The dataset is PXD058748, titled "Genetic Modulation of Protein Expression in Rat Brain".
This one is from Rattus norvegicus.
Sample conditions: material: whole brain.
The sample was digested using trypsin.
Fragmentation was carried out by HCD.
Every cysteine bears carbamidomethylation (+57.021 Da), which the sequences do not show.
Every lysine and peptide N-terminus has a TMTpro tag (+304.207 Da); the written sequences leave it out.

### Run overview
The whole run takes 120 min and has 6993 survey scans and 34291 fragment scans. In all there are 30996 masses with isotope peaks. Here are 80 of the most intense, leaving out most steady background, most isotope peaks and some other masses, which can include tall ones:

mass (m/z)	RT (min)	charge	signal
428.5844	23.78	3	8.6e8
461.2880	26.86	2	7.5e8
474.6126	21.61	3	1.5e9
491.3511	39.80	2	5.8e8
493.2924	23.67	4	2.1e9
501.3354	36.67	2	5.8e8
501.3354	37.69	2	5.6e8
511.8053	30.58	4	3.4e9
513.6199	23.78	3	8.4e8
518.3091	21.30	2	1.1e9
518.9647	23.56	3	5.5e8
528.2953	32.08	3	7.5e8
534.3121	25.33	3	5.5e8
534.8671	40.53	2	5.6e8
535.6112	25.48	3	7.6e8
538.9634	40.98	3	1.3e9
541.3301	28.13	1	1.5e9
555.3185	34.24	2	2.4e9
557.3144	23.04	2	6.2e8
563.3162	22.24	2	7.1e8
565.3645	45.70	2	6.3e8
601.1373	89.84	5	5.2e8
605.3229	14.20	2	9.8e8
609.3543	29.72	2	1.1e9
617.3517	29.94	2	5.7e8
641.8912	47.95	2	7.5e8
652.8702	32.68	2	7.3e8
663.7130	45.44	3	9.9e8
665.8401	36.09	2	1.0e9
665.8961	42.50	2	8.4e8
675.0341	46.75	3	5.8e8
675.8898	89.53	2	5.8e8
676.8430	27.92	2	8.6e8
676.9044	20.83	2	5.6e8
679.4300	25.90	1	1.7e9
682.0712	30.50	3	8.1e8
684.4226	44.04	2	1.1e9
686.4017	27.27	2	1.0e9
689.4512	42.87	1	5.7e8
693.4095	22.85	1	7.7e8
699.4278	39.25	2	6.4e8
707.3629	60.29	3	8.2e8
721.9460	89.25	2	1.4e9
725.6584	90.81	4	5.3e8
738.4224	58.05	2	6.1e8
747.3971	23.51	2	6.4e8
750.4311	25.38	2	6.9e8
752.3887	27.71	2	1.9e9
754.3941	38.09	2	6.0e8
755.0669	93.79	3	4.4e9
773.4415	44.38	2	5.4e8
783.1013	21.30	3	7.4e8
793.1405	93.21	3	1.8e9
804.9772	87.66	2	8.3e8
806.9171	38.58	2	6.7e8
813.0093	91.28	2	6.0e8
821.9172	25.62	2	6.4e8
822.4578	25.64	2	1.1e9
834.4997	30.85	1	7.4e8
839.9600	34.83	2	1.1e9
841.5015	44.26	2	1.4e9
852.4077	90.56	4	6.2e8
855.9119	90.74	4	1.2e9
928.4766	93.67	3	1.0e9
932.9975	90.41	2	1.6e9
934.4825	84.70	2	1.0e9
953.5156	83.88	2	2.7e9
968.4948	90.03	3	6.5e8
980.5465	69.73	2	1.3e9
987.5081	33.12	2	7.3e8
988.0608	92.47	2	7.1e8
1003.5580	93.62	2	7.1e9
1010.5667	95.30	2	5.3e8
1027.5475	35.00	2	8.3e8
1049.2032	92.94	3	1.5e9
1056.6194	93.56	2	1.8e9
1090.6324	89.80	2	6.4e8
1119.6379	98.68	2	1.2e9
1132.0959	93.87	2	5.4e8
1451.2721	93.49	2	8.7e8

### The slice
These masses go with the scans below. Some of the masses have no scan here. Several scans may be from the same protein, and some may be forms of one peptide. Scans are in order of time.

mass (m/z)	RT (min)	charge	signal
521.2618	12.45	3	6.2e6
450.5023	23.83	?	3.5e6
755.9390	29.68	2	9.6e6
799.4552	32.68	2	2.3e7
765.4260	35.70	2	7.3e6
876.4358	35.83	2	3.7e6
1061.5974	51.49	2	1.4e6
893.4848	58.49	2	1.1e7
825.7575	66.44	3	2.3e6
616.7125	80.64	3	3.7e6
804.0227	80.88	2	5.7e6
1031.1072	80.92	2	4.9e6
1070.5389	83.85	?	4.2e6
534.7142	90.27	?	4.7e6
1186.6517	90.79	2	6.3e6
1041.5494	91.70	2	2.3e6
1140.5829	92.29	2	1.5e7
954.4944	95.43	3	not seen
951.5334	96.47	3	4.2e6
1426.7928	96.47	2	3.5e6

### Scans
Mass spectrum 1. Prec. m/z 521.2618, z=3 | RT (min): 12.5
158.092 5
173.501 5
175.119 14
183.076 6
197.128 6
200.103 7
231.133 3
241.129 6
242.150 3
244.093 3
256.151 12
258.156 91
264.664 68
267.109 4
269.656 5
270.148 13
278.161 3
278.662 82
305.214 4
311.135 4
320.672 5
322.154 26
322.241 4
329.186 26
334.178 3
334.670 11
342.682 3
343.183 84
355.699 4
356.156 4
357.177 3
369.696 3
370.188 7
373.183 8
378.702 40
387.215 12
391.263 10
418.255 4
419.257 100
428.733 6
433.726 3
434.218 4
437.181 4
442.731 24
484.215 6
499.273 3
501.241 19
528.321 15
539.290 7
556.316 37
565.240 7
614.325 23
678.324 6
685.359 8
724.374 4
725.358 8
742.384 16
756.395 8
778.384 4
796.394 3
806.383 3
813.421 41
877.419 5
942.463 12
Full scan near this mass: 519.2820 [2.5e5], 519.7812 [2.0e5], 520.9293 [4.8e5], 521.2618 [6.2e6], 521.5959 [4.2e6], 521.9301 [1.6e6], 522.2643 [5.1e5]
Suggested sequence: NHEAQIQDM(ox)R
Conf.: 0.99
Source protein: Myosin-10 (Myh10, Q9JLT0)
Matched peaks:
158.092 → y1-NH3
175.119 → y1
200.103 → int(AQ)
242.150 → int(QI)
244.093 → int(QD)
258.156 → y2-CH4SO
267.109 → int(HE)
269.656 → b2-H2O++
270.148 → b2-NH3++
278.662 → b2++
305.214 → whole tag
322.154 → y2
334.178 → b3-H2O++
334.670 → b3-NH3++
343.183 → b3++
357.177 → int(IQD)
369.696 → b4-H2O++
370.188 → b4-NH3++
373.183 → y3-CH4SO
378.702 → b4++
391.263 → a1
419.257 → b1
433.726 → b5-H2O++
434.218 → b5-NH3++
437.181 → y3
442.731 → b5++
499.273 → b6++
501.241 → y4-CH4SO
528.321 → a2
539.290 → b2-NH3
556.316 → b2
565.240 → y4
614.325 → y5-CH4SO
678.324 → y5
685.359 → b3
742.384 → y6-CH4SO
756.395 → b4
806.383 → y6
813.421 → y7-CH4SO
877.419 → y7
942.463 → y8-CH4SO

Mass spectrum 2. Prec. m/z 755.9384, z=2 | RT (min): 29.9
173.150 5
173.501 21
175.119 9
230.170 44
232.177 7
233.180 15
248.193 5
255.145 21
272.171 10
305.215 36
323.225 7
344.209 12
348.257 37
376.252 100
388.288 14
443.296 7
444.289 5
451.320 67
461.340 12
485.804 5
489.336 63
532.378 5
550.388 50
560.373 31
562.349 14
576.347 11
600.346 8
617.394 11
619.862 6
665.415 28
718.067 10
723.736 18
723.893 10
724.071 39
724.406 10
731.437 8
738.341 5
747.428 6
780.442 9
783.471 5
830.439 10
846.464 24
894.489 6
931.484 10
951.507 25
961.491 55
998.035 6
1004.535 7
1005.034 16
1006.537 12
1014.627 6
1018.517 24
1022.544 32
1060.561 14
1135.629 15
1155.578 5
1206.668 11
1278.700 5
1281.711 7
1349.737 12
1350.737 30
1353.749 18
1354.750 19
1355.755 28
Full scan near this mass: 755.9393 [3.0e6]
Suggested sequence: AIAGNDDVK
Conf.: 0.99
Source protein: Armadillo repeat-containing protein 6 (Armc6, A0A9K3Y7P0)
Matched peaks:
305.215 → whole tag
348.257 → a1
376.252 → b1
451.320 → y1
461.340 → a2
489.336 → b2
532.378 → a3
550.388 → y2
560.373 → b3
617.394 → b4
665.415 → y3
731.437 → b5
747.428 → precursor-NH3++
780.442 → y4
846.464 → b6
894.489 → y5
951.507 → y6
961.491 → b7
1004.535 → y7-H2O
1022.544 → y7
1060.561 → b8
1135.629 → y8

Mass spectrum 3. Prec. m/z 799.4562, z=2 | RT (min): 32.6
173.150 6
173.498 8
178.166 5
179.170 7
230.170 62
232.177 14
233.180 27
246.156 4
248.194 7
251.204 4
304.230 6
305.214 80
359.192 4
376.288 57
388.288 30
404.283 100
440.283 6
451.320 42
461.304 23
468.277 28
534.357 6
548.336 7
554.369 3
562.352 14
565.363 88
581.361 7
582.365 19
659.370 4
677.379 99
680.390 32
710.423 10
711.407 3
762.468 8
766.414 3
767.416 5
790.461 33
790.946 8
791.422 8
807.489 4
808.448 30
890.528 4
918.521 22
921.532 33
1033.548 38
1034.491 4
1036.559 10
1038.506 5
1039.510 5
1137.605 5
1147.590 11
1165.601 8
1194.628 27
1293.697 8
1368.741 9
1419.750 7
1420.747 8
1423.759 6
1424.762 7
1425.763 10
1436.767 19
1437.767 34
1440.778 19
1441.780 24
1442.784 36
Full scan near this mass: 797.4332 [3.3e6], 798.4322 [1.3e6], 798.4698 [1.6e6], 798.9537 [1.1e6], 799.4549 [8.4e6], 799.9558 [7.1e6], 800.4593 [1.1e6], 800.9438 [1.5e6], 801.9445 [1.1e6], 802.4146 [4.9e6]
Suggested sequence: VGTDIQDNK
Conf.: 0.99
Source protein: Farnesyl pyrophosphate synthase (Fdps, P05369)
Matched peaks:
305.214 → whole tag
376.288 → a1
404.283 → b1
451.320 → y1
461.304 → b2
534.357 → a3
548.336 → y2-NH3
562.352 → b3
565.363 → y2
659.370 → b4-H2O
677.379 → b4
680.390 → y3
762.468 → a5
790.461 → b5
790.946 → precursor-NH3++
791.422 → y4-NH3
808.448 → y4
890.528 → a6
918.521 → b6
921.532 → y5
1033.548 → b7
1036.559 → y6
1137.605 → y7
1147.590 → b8
1194.628 → y8

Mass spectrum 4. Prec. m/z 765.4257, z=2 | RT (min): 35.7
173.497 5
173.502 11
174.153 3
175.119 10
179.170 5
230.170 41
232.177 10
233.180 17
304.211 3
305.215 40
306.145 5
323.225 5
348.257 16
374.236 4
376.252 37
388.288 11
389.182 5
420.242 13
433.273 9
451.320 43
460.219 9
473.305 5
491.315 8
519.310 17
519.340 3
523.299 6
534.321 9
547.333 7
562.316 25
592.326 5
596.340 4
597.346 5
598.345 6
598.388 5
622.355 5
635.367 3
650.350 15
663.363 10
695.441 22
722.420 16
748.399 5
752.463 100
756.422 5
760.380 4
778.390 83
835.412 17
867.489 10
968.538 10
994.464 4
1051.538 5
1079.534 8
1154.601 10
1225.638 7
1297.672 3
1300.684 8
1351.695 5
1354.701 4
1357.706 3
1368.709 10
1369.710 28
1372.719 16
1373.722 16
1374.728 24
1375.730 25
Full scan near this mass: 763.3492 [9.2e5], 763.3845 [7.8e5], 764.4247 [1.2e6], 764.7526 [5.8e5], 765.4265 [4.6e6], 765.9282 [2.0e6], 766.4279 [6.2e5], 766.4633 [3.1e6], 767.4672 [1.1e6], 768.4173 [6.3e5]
Suggested sequence: AGETDGPFK
Conf.: 0.99
Source protein: Mannose-P-dolichol utilization defect 1 protein (Mpdu1, A6HFS6)
Matched peaks:
305.215 → whole tag
348.257 → a1
376.252 → b1
433.273 → b2
451.320 → y1
534.321 → a3
562.316 → b3
598.388 → y2
635.367 → a4
663.363 → b4
695.441 → y3
752.463 → y4
756.422 → precursor-H2O++
760.380 → b5-H2O
778.390 → b5
835.412 → b6
867.489 → y5
968.538 → y6
1051.538 → a8
1079.534 → b8
1154.601 → y8

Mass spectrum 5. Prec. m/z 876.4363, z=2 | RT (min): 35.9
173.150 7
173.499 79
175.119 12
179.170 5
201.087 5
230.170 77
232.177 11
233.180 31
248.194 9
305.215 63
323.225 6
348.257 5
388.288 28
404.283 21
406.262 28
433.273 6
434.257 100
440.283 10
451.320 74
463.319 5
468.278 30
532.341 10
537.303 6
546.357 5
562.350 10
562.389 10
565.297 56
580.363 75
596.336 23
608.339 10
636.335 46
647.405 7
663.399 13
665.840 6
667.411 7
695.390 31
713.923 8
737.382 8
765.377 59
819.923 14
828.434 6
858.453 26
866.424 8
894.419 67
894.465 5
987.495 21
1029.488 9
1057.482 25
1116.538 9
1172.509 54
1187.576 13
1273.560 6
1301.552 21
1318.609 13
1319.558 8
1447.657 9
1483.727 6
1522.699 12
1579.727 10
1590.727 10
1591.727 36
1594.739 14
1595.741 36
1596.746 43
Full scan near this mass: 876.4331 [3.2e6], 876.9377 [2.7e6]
Suggested sequence: EMAEEYDEK
Conf.: 0.99
Source protein: Protein DPCD (Dpcd, Q6AYM4)
Matched peaks:
201.087 → int(AE)
305.215 → whole tag
406.262 → a1
434.257 → b1
451.320 → y1
537.303 → a2
562.350 → y2-H2O
565.297 → b2
580.363 → y2
608.339 → a3
636.335 → b3
695.390 → y3
737.382 → a4
765.377 → b4
858.453 → y4
866.424 → a5
894.419 → b5
987.495 → y5
1029.488 → a6
1057.482 → b6
1116.538 → y6
1172.509 → b7
1187.576 → y7
1273.560 → a8
1301.552 → b8
1318.609 → y8

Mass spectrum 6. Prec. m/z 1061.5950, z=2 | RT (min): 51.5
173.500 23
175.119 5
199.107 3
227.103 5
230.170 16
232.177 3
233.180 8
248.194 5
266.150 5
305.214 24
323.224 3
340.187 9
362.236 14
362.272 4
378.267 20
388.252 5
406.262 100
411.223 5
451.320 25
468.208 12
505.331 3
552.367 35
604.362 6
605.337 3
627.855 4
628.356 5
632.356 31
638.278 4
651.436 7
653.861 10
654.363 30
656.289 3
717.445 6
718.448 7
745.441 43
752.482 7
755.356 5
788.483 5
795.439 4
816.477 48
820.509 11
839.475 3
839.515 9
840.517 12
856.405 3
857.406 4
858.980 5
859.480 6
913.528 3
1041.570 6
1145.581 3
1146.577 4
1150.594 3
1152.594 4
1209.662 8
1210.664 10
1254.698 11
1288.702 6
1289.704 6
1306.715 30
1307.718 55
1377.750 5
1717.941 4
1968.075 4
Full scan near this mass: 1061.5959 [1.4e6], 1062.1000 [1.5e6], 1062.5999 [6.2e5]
Suggested sequence: TPELAPPASDSTVTK
Conf.: 0.99
Source protein: Serine/threonine-protein kinase N2 (Pkn2, O08874)
Matched peaks:
199.107 → int(PE-CO)
227.103 → int(PE)
266.150 → int(APP)
305.214 → whole tag
340.187 → int(PEL)
378.267 → a1
406.262 → b1
411.223 → int(PELA)
451.320 → y1
468.208 → int(PPASD)
552.367 → y2
604.362 → a3
605.337 → y9++
632.356 → b3
651.436 → y3
653.861 → y10++
717.445 → a4
745.441 → b4
752.482 → y4
788.483 → a5
816.477 → b5
839.515 → y5
913.528 → b6
1041.570 → y7
1209.662 → y9
1210.664 → y9 isotope
1288.702 → y10-H2O
1289.704 → y10-H2O isotope
1306.715 → y10
1377.750 → y11

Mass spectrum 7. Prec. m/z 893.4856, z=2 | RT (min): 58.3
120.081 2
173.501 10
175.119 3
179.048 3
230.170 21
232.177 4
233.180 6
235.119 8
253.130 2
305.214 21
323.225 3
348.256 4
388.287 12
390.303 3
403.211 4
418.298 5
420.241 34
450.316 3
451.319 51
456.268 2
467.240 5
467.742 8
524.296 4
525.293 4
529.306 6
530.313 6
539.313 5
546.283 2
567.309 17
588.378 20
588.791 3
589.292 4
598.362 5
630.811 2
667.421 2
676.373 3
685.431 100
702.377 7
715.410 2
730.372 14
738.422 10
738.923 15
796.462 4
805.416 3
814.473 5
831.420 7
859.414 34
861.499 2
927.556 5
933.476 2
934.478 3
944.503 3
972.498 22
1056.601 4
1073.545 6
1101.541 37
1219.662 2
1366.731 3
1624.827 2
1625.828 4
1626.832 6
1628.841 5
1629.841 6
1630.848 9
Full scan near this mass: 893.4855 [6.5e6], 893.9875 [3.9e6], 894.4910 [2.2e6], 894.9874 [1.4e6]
Suggested sequence: DFYELEPHK
Conf.: 0.99
Source protein: Glycogen phosphorylase, muscle form (Pygm, P09812)
Matched peaks:
120.081 → imm F
235.119 → int(PH)
305.214 → whole tag
420.241 → b1
451.319 → y1
539.313 → a2
567.309 → b2
588.378 → y2
667.421 → y3-H2O
685.431 → y3
702.377 → a3
730.372 → b3
796.462 → y4-H2O
814.473 → y4
831.420 → a4
859.414 → b4
927.556 → y5
944.503 → a5
972.498 → b5
1056.601 → y6
1073.545 → a6
1101.541 → b6
1219.662 → y7
1366.731 → y8

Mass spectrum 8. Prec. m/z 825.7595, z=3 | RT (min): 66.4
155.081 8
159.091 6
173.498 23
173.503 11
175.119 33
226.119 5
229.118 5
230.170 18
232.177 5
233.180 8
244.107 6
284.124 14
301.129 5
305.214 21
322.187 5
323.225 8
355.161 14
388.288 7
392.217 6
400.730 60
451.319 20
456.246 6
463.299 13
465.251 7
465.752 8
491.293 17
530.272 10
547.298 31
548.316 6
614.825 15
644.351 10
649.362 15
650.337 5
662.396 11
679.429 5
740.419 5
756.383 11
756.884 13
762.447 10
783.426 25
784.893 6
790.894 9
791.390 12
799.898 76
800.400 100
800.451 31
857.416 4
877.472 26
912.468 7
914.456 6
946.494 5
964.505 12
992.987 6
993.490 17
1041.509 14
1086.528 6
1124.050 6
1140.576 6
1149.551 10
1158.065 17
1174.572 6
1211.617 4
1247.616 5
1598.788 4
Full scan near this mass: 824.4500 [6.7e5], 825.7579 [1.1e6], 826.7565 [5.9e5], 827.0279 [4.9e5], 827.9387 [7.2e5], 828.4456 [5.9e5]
Suggested sequence: WGTLDSPGEAVEEPRPQFR
Conf.: 0.99
Source protein: Anoctamin (Ano8, A0A8I6GCQ3)
Matched peaks:
155.081 → int(PG)
159.091 → imm W
175.119 → y1
226.119 → int(PQ)
229.118 → int(LD)
284.124 → int(PGE)
305.214 → whole tag
322.187 → y2
355.161 → int(PGEA)
392.217 → y6-NH3++
400.730 → y6++
456.246 → y7-H2O++
463.299 → a1
465.251 → y7++
465.752 → y7++ isotope
491.293 → b1
530.272 → y4-NH3
547.298 → y4
548.316 → b2
614.825 → y10++
649.362 → b3
756.383 → y13++
756.884 → y13++ isotope
762.447 → b4
783.426 → y6-NH3
790.894 → y14-H2O++
791.390 → y14-NH3++
799.898 → y14++
800.400 → y14++ isotope
800.451 → y6
857.416 → y15++
877.472 → b5
912.468 → y7-NH3
946.494 → b6-H2O
964.505 → b6
992.987 → y18++
1041.509 → y8-NH3
1140.576 → y9-NH3
1211.617 → y10-NH3
1247.616 → b9
1598.788 → y14

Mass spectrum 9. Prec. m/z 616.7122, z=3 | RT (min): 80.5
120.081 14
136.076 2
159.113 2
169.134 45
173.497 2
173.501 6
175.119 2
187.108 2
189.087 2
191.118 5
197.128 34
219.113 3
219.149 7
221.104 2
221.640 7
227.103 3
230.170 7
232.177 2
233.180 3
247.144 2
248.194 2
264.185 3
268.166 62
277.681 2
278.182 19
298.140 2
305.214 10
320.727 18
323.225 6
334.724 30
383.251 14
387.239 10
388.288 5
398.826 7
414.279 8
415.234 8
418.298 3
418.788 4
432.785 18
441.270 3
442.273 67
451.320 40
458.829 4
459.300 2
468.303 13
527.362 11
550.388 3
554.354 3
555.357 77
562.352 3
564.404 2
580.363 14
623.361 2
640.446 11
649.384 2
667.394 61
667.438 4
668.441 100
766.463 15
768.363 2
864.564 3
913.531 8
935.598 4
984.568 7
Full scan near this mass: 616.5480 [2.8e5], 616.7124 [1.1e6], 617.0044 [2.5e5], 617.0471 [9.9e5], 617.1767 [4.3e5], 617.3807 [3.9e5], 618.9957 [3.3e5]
Suggested sequence: HLIPVAFVSEK
Conf.: 0.99
Source protein: Adherens junction-associated protein 1 (Ajap1, Q4W8E7)
Matched peaks:
120.081 → imm F
159.113 → int(VS-CO)
169.134 → int(PV-CO)
187.108 → int(VS)
191.118 → int(AF-CO)
197.128 → int(PV)
219.113 → int(AF)
219.149 → int(FV-CO)
221.640 → b1++
247.144 → int(FV)
268.166 → int(PVA)
278.182 → b2++
305.214 → whole tag
334.724 → b3++
383.251 → b4++
414.279 → a1
415.234 → int(PVAF)
432.785 → b5++
442.273 → b1
451.320 → y1
459.300 → b6-H2O++
468.303 → b6++
527.362 → a2
555.357 → b2
562.352 → y2-H2O
580.363 → y2
640.446 → a3
649.384 → y3-H2O
667.394 → y3
668.441 → b3
766.463 → y4
864.564 → b5
913.531 → y5
935.598 → b6
984.568 → y6

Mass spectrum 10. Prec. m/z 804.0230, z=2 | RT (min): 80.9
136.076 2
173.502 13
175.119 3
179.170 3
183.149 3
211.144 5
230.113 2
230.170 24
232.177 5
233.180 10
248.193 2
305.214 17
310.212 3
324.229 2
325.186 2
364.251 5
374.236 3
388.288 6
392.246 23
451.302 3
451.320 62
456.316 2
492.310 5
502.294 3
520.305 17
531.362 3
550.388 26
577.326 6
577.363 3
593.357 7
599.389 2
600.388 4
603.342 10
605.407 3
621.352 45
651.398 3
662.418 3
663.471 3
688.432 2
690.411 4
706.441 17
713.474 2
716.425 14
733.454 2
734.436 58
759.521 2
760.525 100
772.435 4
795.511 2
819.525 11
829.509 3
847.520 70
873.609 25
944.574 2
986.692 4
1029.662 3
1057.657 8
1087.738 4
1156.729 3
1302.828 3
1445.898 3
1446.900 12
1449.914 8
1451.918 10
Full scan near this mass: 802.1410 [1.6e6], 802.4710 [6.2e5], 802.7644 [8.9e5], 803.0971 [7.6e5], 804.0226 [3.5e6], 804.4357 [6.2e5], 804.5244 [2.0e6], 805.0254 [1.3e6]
Suggested sequence: SQTILPLVK
Conf.: 0.99
Source protein: Protein phosphatase 4, regulatory subunit 4 (Ppp4r4, A0A8I6ADF5)
Matched peaks:
183.149 → int(LP-CO)
211.144 → int(LP)
230.113 → int(QT)
305.214 → whole tag
310.212 → int(PLV)
324.229 → int(ILP)
364.251 → a1
392.246 → b1
451.320 → y1
492.310 → a2
502.294 → b2-H2O
520.305 → b2
550.388 → y2
593.357 → a3
603.342 → b3-H2O
621.352 → b3
663.471 → y3
706.441 → a4
716.425 → b4-H2O
734.436 → b4
760.525 → y4
795.511 → precursor-NH3++
819.525 → a5
829.509 → b5-H2O
847.520 → b5
873.609 → y5
944.574 → b6
986.692 → y6
1029.662 → a7
1057.657 → b7
1087.738 → y7
1156.729 → b8

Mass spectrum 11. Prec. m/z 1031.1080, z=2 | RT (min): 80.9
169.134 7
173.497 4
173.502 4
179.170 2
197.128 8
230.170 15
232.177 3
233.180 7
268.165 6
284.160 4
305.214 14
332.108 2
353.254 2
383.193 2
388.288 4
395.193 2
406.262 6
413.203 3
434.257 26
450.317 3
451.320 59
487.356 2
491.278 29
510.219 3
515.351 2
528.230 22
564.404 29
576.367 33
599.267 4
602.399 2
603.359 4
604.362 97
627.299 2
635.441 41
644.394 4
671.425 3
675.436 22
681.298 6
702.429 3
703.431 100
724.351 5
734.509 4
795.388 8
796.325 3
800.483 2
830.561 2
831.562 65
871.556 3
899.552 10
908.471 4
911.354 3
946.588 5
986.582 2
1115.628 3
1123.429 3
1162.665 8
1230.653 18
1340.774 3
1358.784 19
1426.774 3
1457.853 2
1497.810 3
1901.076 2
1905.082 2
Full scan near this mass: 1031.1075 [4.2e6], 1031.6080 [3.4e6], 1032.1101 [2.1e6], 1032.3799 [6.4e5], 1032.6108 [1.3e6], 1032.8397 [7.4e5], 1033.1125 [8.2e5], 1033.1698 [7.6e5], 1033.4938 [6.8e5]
Suggested sequence: EGLVPVSEDPVAIK
Conf.: 0.99
Source protein: Ubiquitin carboxyl-terminal hydrolase 10 (Usp10, Q3KR59)
Matched peaks:
169.134 → int(VP-CO)
197.128 → int(VP)
268.165 → int(PVA)
284.160 → int(PVS)
305.214 → whole tag
332.108 → int(SED)
383.193 → int(DPVA)
406.262 → a1
413.203 → int(PVSE)
434.257 → b1
451.320 → y1
491.278 → b2
528.230 → int(PVSED)
564.404 → y2
576.367 → a3
604.362 → b3
635.441 → y3
675.436 → a4
703.431 → b4
734.509 → y4
800.483 → b5
831.562 → y5
871.556 → a6
899.552 → b6
946.588 → y6
986.582 → b7
1115.628 → b8
1162.665 → y8
1230.653 → b9
1340.774 → y10-H2O
1358.784 → y10
1426.774 → b11
1457.853 → y11
1497.810 → b12

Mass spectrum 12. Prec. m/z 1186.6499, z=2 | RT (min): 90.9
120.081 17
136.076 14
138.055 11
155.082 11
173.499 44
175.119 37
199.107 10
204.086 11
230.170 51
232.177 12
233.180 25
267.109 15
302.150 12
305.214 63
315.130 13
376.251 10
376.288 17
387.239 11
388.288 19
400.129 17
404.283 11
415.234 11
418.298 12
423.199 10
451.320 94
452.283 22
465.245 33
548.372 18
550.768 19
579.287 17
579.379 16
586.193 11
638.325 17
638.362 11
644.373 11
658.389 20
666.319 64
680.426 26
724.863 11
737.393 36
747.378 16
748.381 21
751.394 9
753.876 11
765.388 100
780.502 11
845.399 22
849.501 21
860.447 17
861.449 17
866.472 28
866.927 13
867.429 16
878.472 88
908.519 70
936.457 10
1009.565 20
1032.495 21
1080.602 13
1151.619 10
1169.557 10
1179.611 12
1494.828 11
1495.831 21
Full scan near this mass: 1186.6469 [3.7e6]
Suggested sequence: CNSVLPGFIATPMTQK
Conf.: 0.99
Source protein: (3R)-3-hydroxyacyl-CoA dehydrogenase (Hsd17b8, Q6MGB5)
Matched peaks:
120.081 → imm F
155.082 → int(PG)
199.107 → int(TP)
302.150 → int(PGF)
305.214 → whole tag
415.234 → int(LPGF)
451.320 → y1
465.245 → b1
579.287 → b2
579.379 → y2
638.325 → a3
666.319 → b3
680.426 → y3
737.393 → a4
747.378 → b4-H2O
765.388 → b4
861.449 → b5-NH3
878.472 → b5
908.519 → y5
1009.565 → y6
1080.602 → y7
1151.619 → a8
1179.611 → b8
1494.828 → y11
1495.831 → y11 isotope

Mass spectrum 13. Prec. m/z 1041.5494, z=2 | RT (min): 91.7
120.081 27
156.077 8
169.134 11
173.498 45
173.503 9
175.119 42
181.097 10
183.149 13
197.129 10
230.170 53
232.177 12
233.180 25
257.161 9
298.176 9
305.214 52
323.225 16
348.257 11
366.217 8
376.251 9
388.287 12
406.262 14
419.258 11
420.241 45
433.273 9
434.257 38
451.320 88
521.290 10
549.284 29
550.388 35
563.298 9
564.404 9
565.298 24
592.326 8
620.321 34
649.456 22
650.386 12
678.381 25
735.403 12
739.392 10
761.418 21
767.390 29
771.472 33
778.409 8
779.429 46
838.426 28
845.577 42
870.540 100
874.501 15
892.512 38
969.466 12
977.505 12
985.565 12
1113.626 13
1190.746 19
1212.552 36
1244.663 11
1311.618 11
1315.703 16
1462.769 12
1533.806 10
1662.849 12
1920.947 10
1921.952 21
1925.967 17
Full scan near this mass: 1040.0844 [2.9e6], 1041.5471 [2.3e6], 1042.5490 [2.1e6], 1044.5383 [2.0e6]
Suggested sequence: DEAFAMQDVPLSSIVR
Conf.: 0.99
Source protein: Large ribosomal subunit protein uL11m (Mrpl11, Q5XIE3)
Matched peaks:
120.081 → imm F
175.119 → y1
257.161 → y2-NH3
298.176 → int(PLS)
305.214 → whole tag
420.241 → b1
521.290 → a2
549.284 → b2
592.326 → a3
620.321 → b3
739.392 → a4
767.390 → b4
771.472 → y7
838.426 → b5
870.540 → y8
969.466 → b6
985.565 → y9
1113.626 → y10
1212.552 → b8
1244.663 → y11
1311.618 → b9
1315.703 → y12
1462.769 → y13
1533.806 → y14
1662.849 → y15

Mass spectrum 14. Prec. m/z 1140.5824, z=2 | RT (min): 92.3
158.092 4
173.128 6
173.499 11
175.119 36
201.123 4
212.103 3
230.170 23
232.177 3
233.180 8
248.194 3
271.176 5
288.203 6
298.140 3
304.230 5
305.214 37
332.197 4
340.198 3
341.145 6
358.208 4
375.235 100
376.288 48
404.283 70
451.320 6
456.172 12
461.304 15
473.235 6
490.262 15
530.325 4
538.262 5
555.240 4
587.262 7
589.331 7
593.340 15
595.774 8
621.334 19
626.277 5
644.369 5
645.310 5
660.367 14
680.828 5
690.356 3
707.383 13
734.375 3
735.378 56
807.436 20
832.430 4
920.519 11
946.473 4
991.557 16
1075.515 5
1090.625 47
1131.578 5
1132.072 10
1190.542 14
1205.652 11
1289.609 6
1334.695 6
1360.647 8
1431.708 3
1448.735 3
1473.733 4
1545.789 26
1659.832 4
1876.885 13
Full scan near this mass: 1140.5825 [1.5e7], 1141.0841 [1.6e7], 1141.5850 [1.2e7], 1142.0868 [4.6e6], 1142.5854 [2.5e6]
Suggested sequence: VGCNPNEDVAIFAVDSLR
Conf.: 0.99
Source protein: Brefeldin A-inhibited guanine nucleotide-exchange protein 2 (Arfgef2, Q7TSU1) (or a close relative)
Matched peaks:
158.092 → y1-NH3
173.128 → int(SL-CO)
175.119 → y1
201.123 → int(SL)
212.103 → int(NP)
271.176 → y2-NH3
288.203 → y2
305.214 → whole tag
332.197 → int(AIF)
341.145 → int(PNE)
358.208 → y3-NH3
375.235 → y3
376.288 → a1
404.283 → b1
456.172 → int(PNED)
461.304 → b2
473.235 → y4-NH3
490.262 → y4
555.240 → int(PNEDV)
589.331 → y5
593.340 → a3
621.334 → b3
626.277 → int(PNEDVA)
660.367 → y6
707.383 → a4
735.378 → b4
807.436 → y7
832.430 → b5
920.519 → y8
946.473 → b6
991.557 → y9
1075.515 → b7
1090.625 → y10
1131.578 → precursor-H2O++
1132.072 → precursor-NH3++
1190.542 → b8
1205.652 → y11
1289.609 → b9
1334.695 → y12
1360.647 → b10
1431.708 → y13-NH3
1448.735 → y13
1473.733 → b11
1545.789 → y14
1659.832 → y15
1876.885 → y17

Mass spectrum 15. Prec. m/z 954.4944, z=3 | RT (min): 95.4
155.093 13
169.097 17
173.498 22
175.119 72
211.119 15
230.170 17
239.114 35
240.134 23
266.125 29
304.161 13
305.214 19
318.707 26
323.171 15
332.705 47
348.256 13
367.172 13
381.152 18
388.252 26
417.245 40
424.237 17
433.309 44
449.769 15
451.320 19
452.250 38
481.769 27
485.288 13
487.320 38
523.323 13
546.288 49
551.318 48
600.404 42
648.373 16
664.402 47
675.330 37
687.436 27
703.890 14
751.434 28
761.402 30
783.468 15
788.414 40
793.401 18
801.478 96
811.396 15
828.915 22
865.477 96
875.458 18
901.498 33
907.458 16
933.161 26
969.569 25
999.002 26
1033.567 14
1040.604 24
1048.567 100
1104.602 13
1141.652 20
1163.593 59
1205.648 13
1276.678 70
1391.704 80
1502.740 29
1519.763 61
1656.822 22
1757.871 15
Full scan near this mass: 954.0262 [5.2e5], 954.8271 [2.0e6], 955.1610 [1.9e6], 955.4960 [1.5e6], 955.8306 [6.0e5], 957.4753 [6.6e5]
Suggested sequence: M(ox)VISNPAATHQDIDFLIEEIER
Conf.: 0.99
Source protein: Glutamate decarboxylase 2 (Gad2, Q05683)
Matched peaks:
169.097 → int(PA)
175.119 → y1
211.119 → int(TH-CO)
239.114 → int(TH)
240.134 → int(PAA)
266.125 → int(HQ)
304.161 → y2
305.214 → whole tag
367.172 → int(THQ)
381.152 → int(HQD)
417.245 → y3
452.250 → b1
487.320 → b2-CH4SO
523.323 → a2
546.288 → y4
551.318 → b2
600.404 → b3-CH4SO
664.402 → b3
675.330 → y5
687.436 → b4-CH4SO
751.434 → b4
788.414 → y6
793.401 → b12++
801.478 → b5-CH4SO
828.915 → y13++
865.477 → b5
901.498 → y7
907.458 → b14++
933.161 → precursor-CH4SO+++
969.569 → b7-CH4SO
999.002 → y17++
1033.567 → b7
1040.604 → b8-CH4SO
1048.567 → y8
1104.602 → b8
1141.652 → b9-CH4SO
1163.593 → y9
1205.648 → b9
1276.678 → y10
1391.704 → y11
1502.740 → y12-NH3
1519.763 → y12
1656.822 → y13
1757.871 → y14

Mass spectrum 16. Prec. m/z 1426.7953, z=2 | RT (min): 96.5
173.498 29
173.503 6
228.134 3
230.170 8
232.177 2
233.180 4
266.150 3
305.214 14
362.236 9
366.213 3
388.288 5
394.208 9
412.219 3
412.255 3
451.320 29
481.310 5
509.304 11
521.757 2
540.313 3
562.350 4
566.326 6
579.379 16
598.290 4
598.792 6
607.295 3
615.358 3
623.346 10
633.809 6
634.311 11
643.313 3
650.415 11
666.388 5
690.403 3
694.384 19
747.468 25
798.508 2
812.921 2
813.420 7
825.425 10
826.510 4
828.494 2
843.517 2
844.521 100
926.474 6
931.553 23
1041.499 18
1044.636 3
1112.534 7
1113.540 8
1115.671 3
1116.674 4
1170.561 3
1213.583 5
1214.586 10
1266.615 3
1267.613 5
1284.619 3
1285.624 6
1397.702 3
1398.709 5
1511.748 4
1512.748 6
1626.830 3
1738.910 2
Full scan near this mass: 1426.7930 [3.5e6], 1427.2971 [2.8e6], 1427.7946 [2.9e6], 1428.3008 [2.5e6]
Suggested sequence: GFGGAMTDATALNILALSPPAQK
Conf.: 0.99
Source protein: Glucosylceramidase (Gba1, B2RYC9)
Matched peaks:
228.134 → int(LN)
266.150 → int(PPA)
305.214 → whole tag
362.236 → b1
394.208 → int(PPAQ)
412.255 → int(ALNI)
451.320 → y1
481.310 → a2
509.304 → b2
562.350 → y2-NH3
566.326 → b3
579.379 → y2
623.346 → b4
650.415 → y3
666.388 → a5
694.384 → b5
747.468 → y4
825.425 → b6
844.521 → y5
926.474 → b7
931.553 → y6
1041.499 → b8
1044.636 → y7
1112.534 → b9
1113.540 → b9 isotope
1115.671 → y8
1116.674 → y8 isotope
1213.583 → b10
1266.615 → b11-H2O
1267.613 → b11-H2O isotope
1284.619 → b11
1397.702 → b12
1511.748 → b13
1512.748 → b13 isotope

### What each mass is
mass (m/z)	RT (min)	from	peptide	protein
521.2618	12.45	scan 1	NHEAQIQDM(ox)R	Myh10
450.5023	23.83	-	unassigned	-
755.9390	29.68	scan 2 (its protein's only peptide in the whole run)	AIAGNDDVK	Armc6 (rests on one peptide)
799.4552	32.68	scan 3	VGTDIQDNK	Fdps
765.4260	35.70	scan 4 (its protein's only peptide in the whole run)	AGETDGPFK	Mpdu1 (rests on one peptide)
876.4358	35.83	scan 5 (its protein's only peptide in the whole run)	EMAEEYDEK	Dpcd (rests on one peptide)
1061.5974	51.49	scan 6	TPELAPPASDSTVTK	Pkn2
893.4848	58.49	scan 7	DFYELEPHK	Pygm
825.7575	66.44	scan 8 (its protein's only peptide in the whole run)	WGTLDSPGEAVEEPRPQFR	Ano8 (rests on one peptide)
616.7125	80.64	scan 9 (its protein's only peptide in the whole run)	HLIPVAFVSEK	Ajap1 (rests on one peptide)
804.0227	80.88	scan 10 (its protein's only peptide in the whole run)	SQTILPLVK	Ppp4r4 (rests on one peptide)
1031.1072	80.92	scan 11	EGLVPVSEDPVAIK	Usp10
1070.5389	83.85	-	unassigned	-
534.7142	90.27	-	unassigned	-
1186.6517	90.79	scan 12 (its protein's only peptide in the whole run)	CNSVLPGFIATPMTQK	Hsd17b8 (rests on one peptide)
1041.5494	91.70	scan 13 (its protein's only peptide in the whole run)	DEAFAMQDVPLSSIVR	Mrpl11 (rests on one peptide)
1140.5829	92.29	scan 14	VGCNPNEDVAIFAVDSLR	Arfgef2 (or a close relative)
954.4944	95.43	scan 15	M(ox)VISNPAATHQDIDFLIEEIER	Gad2
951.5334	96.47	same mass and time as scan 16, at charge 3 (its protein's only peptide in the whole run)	GFGGAMTDATALNILALSPPAQK	Gba1 (rests on one peptide)
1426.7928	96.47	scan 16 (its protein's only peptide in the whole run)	GFGGAMTDATALNILALSPPAQK	Gba1 (rests on one peptide)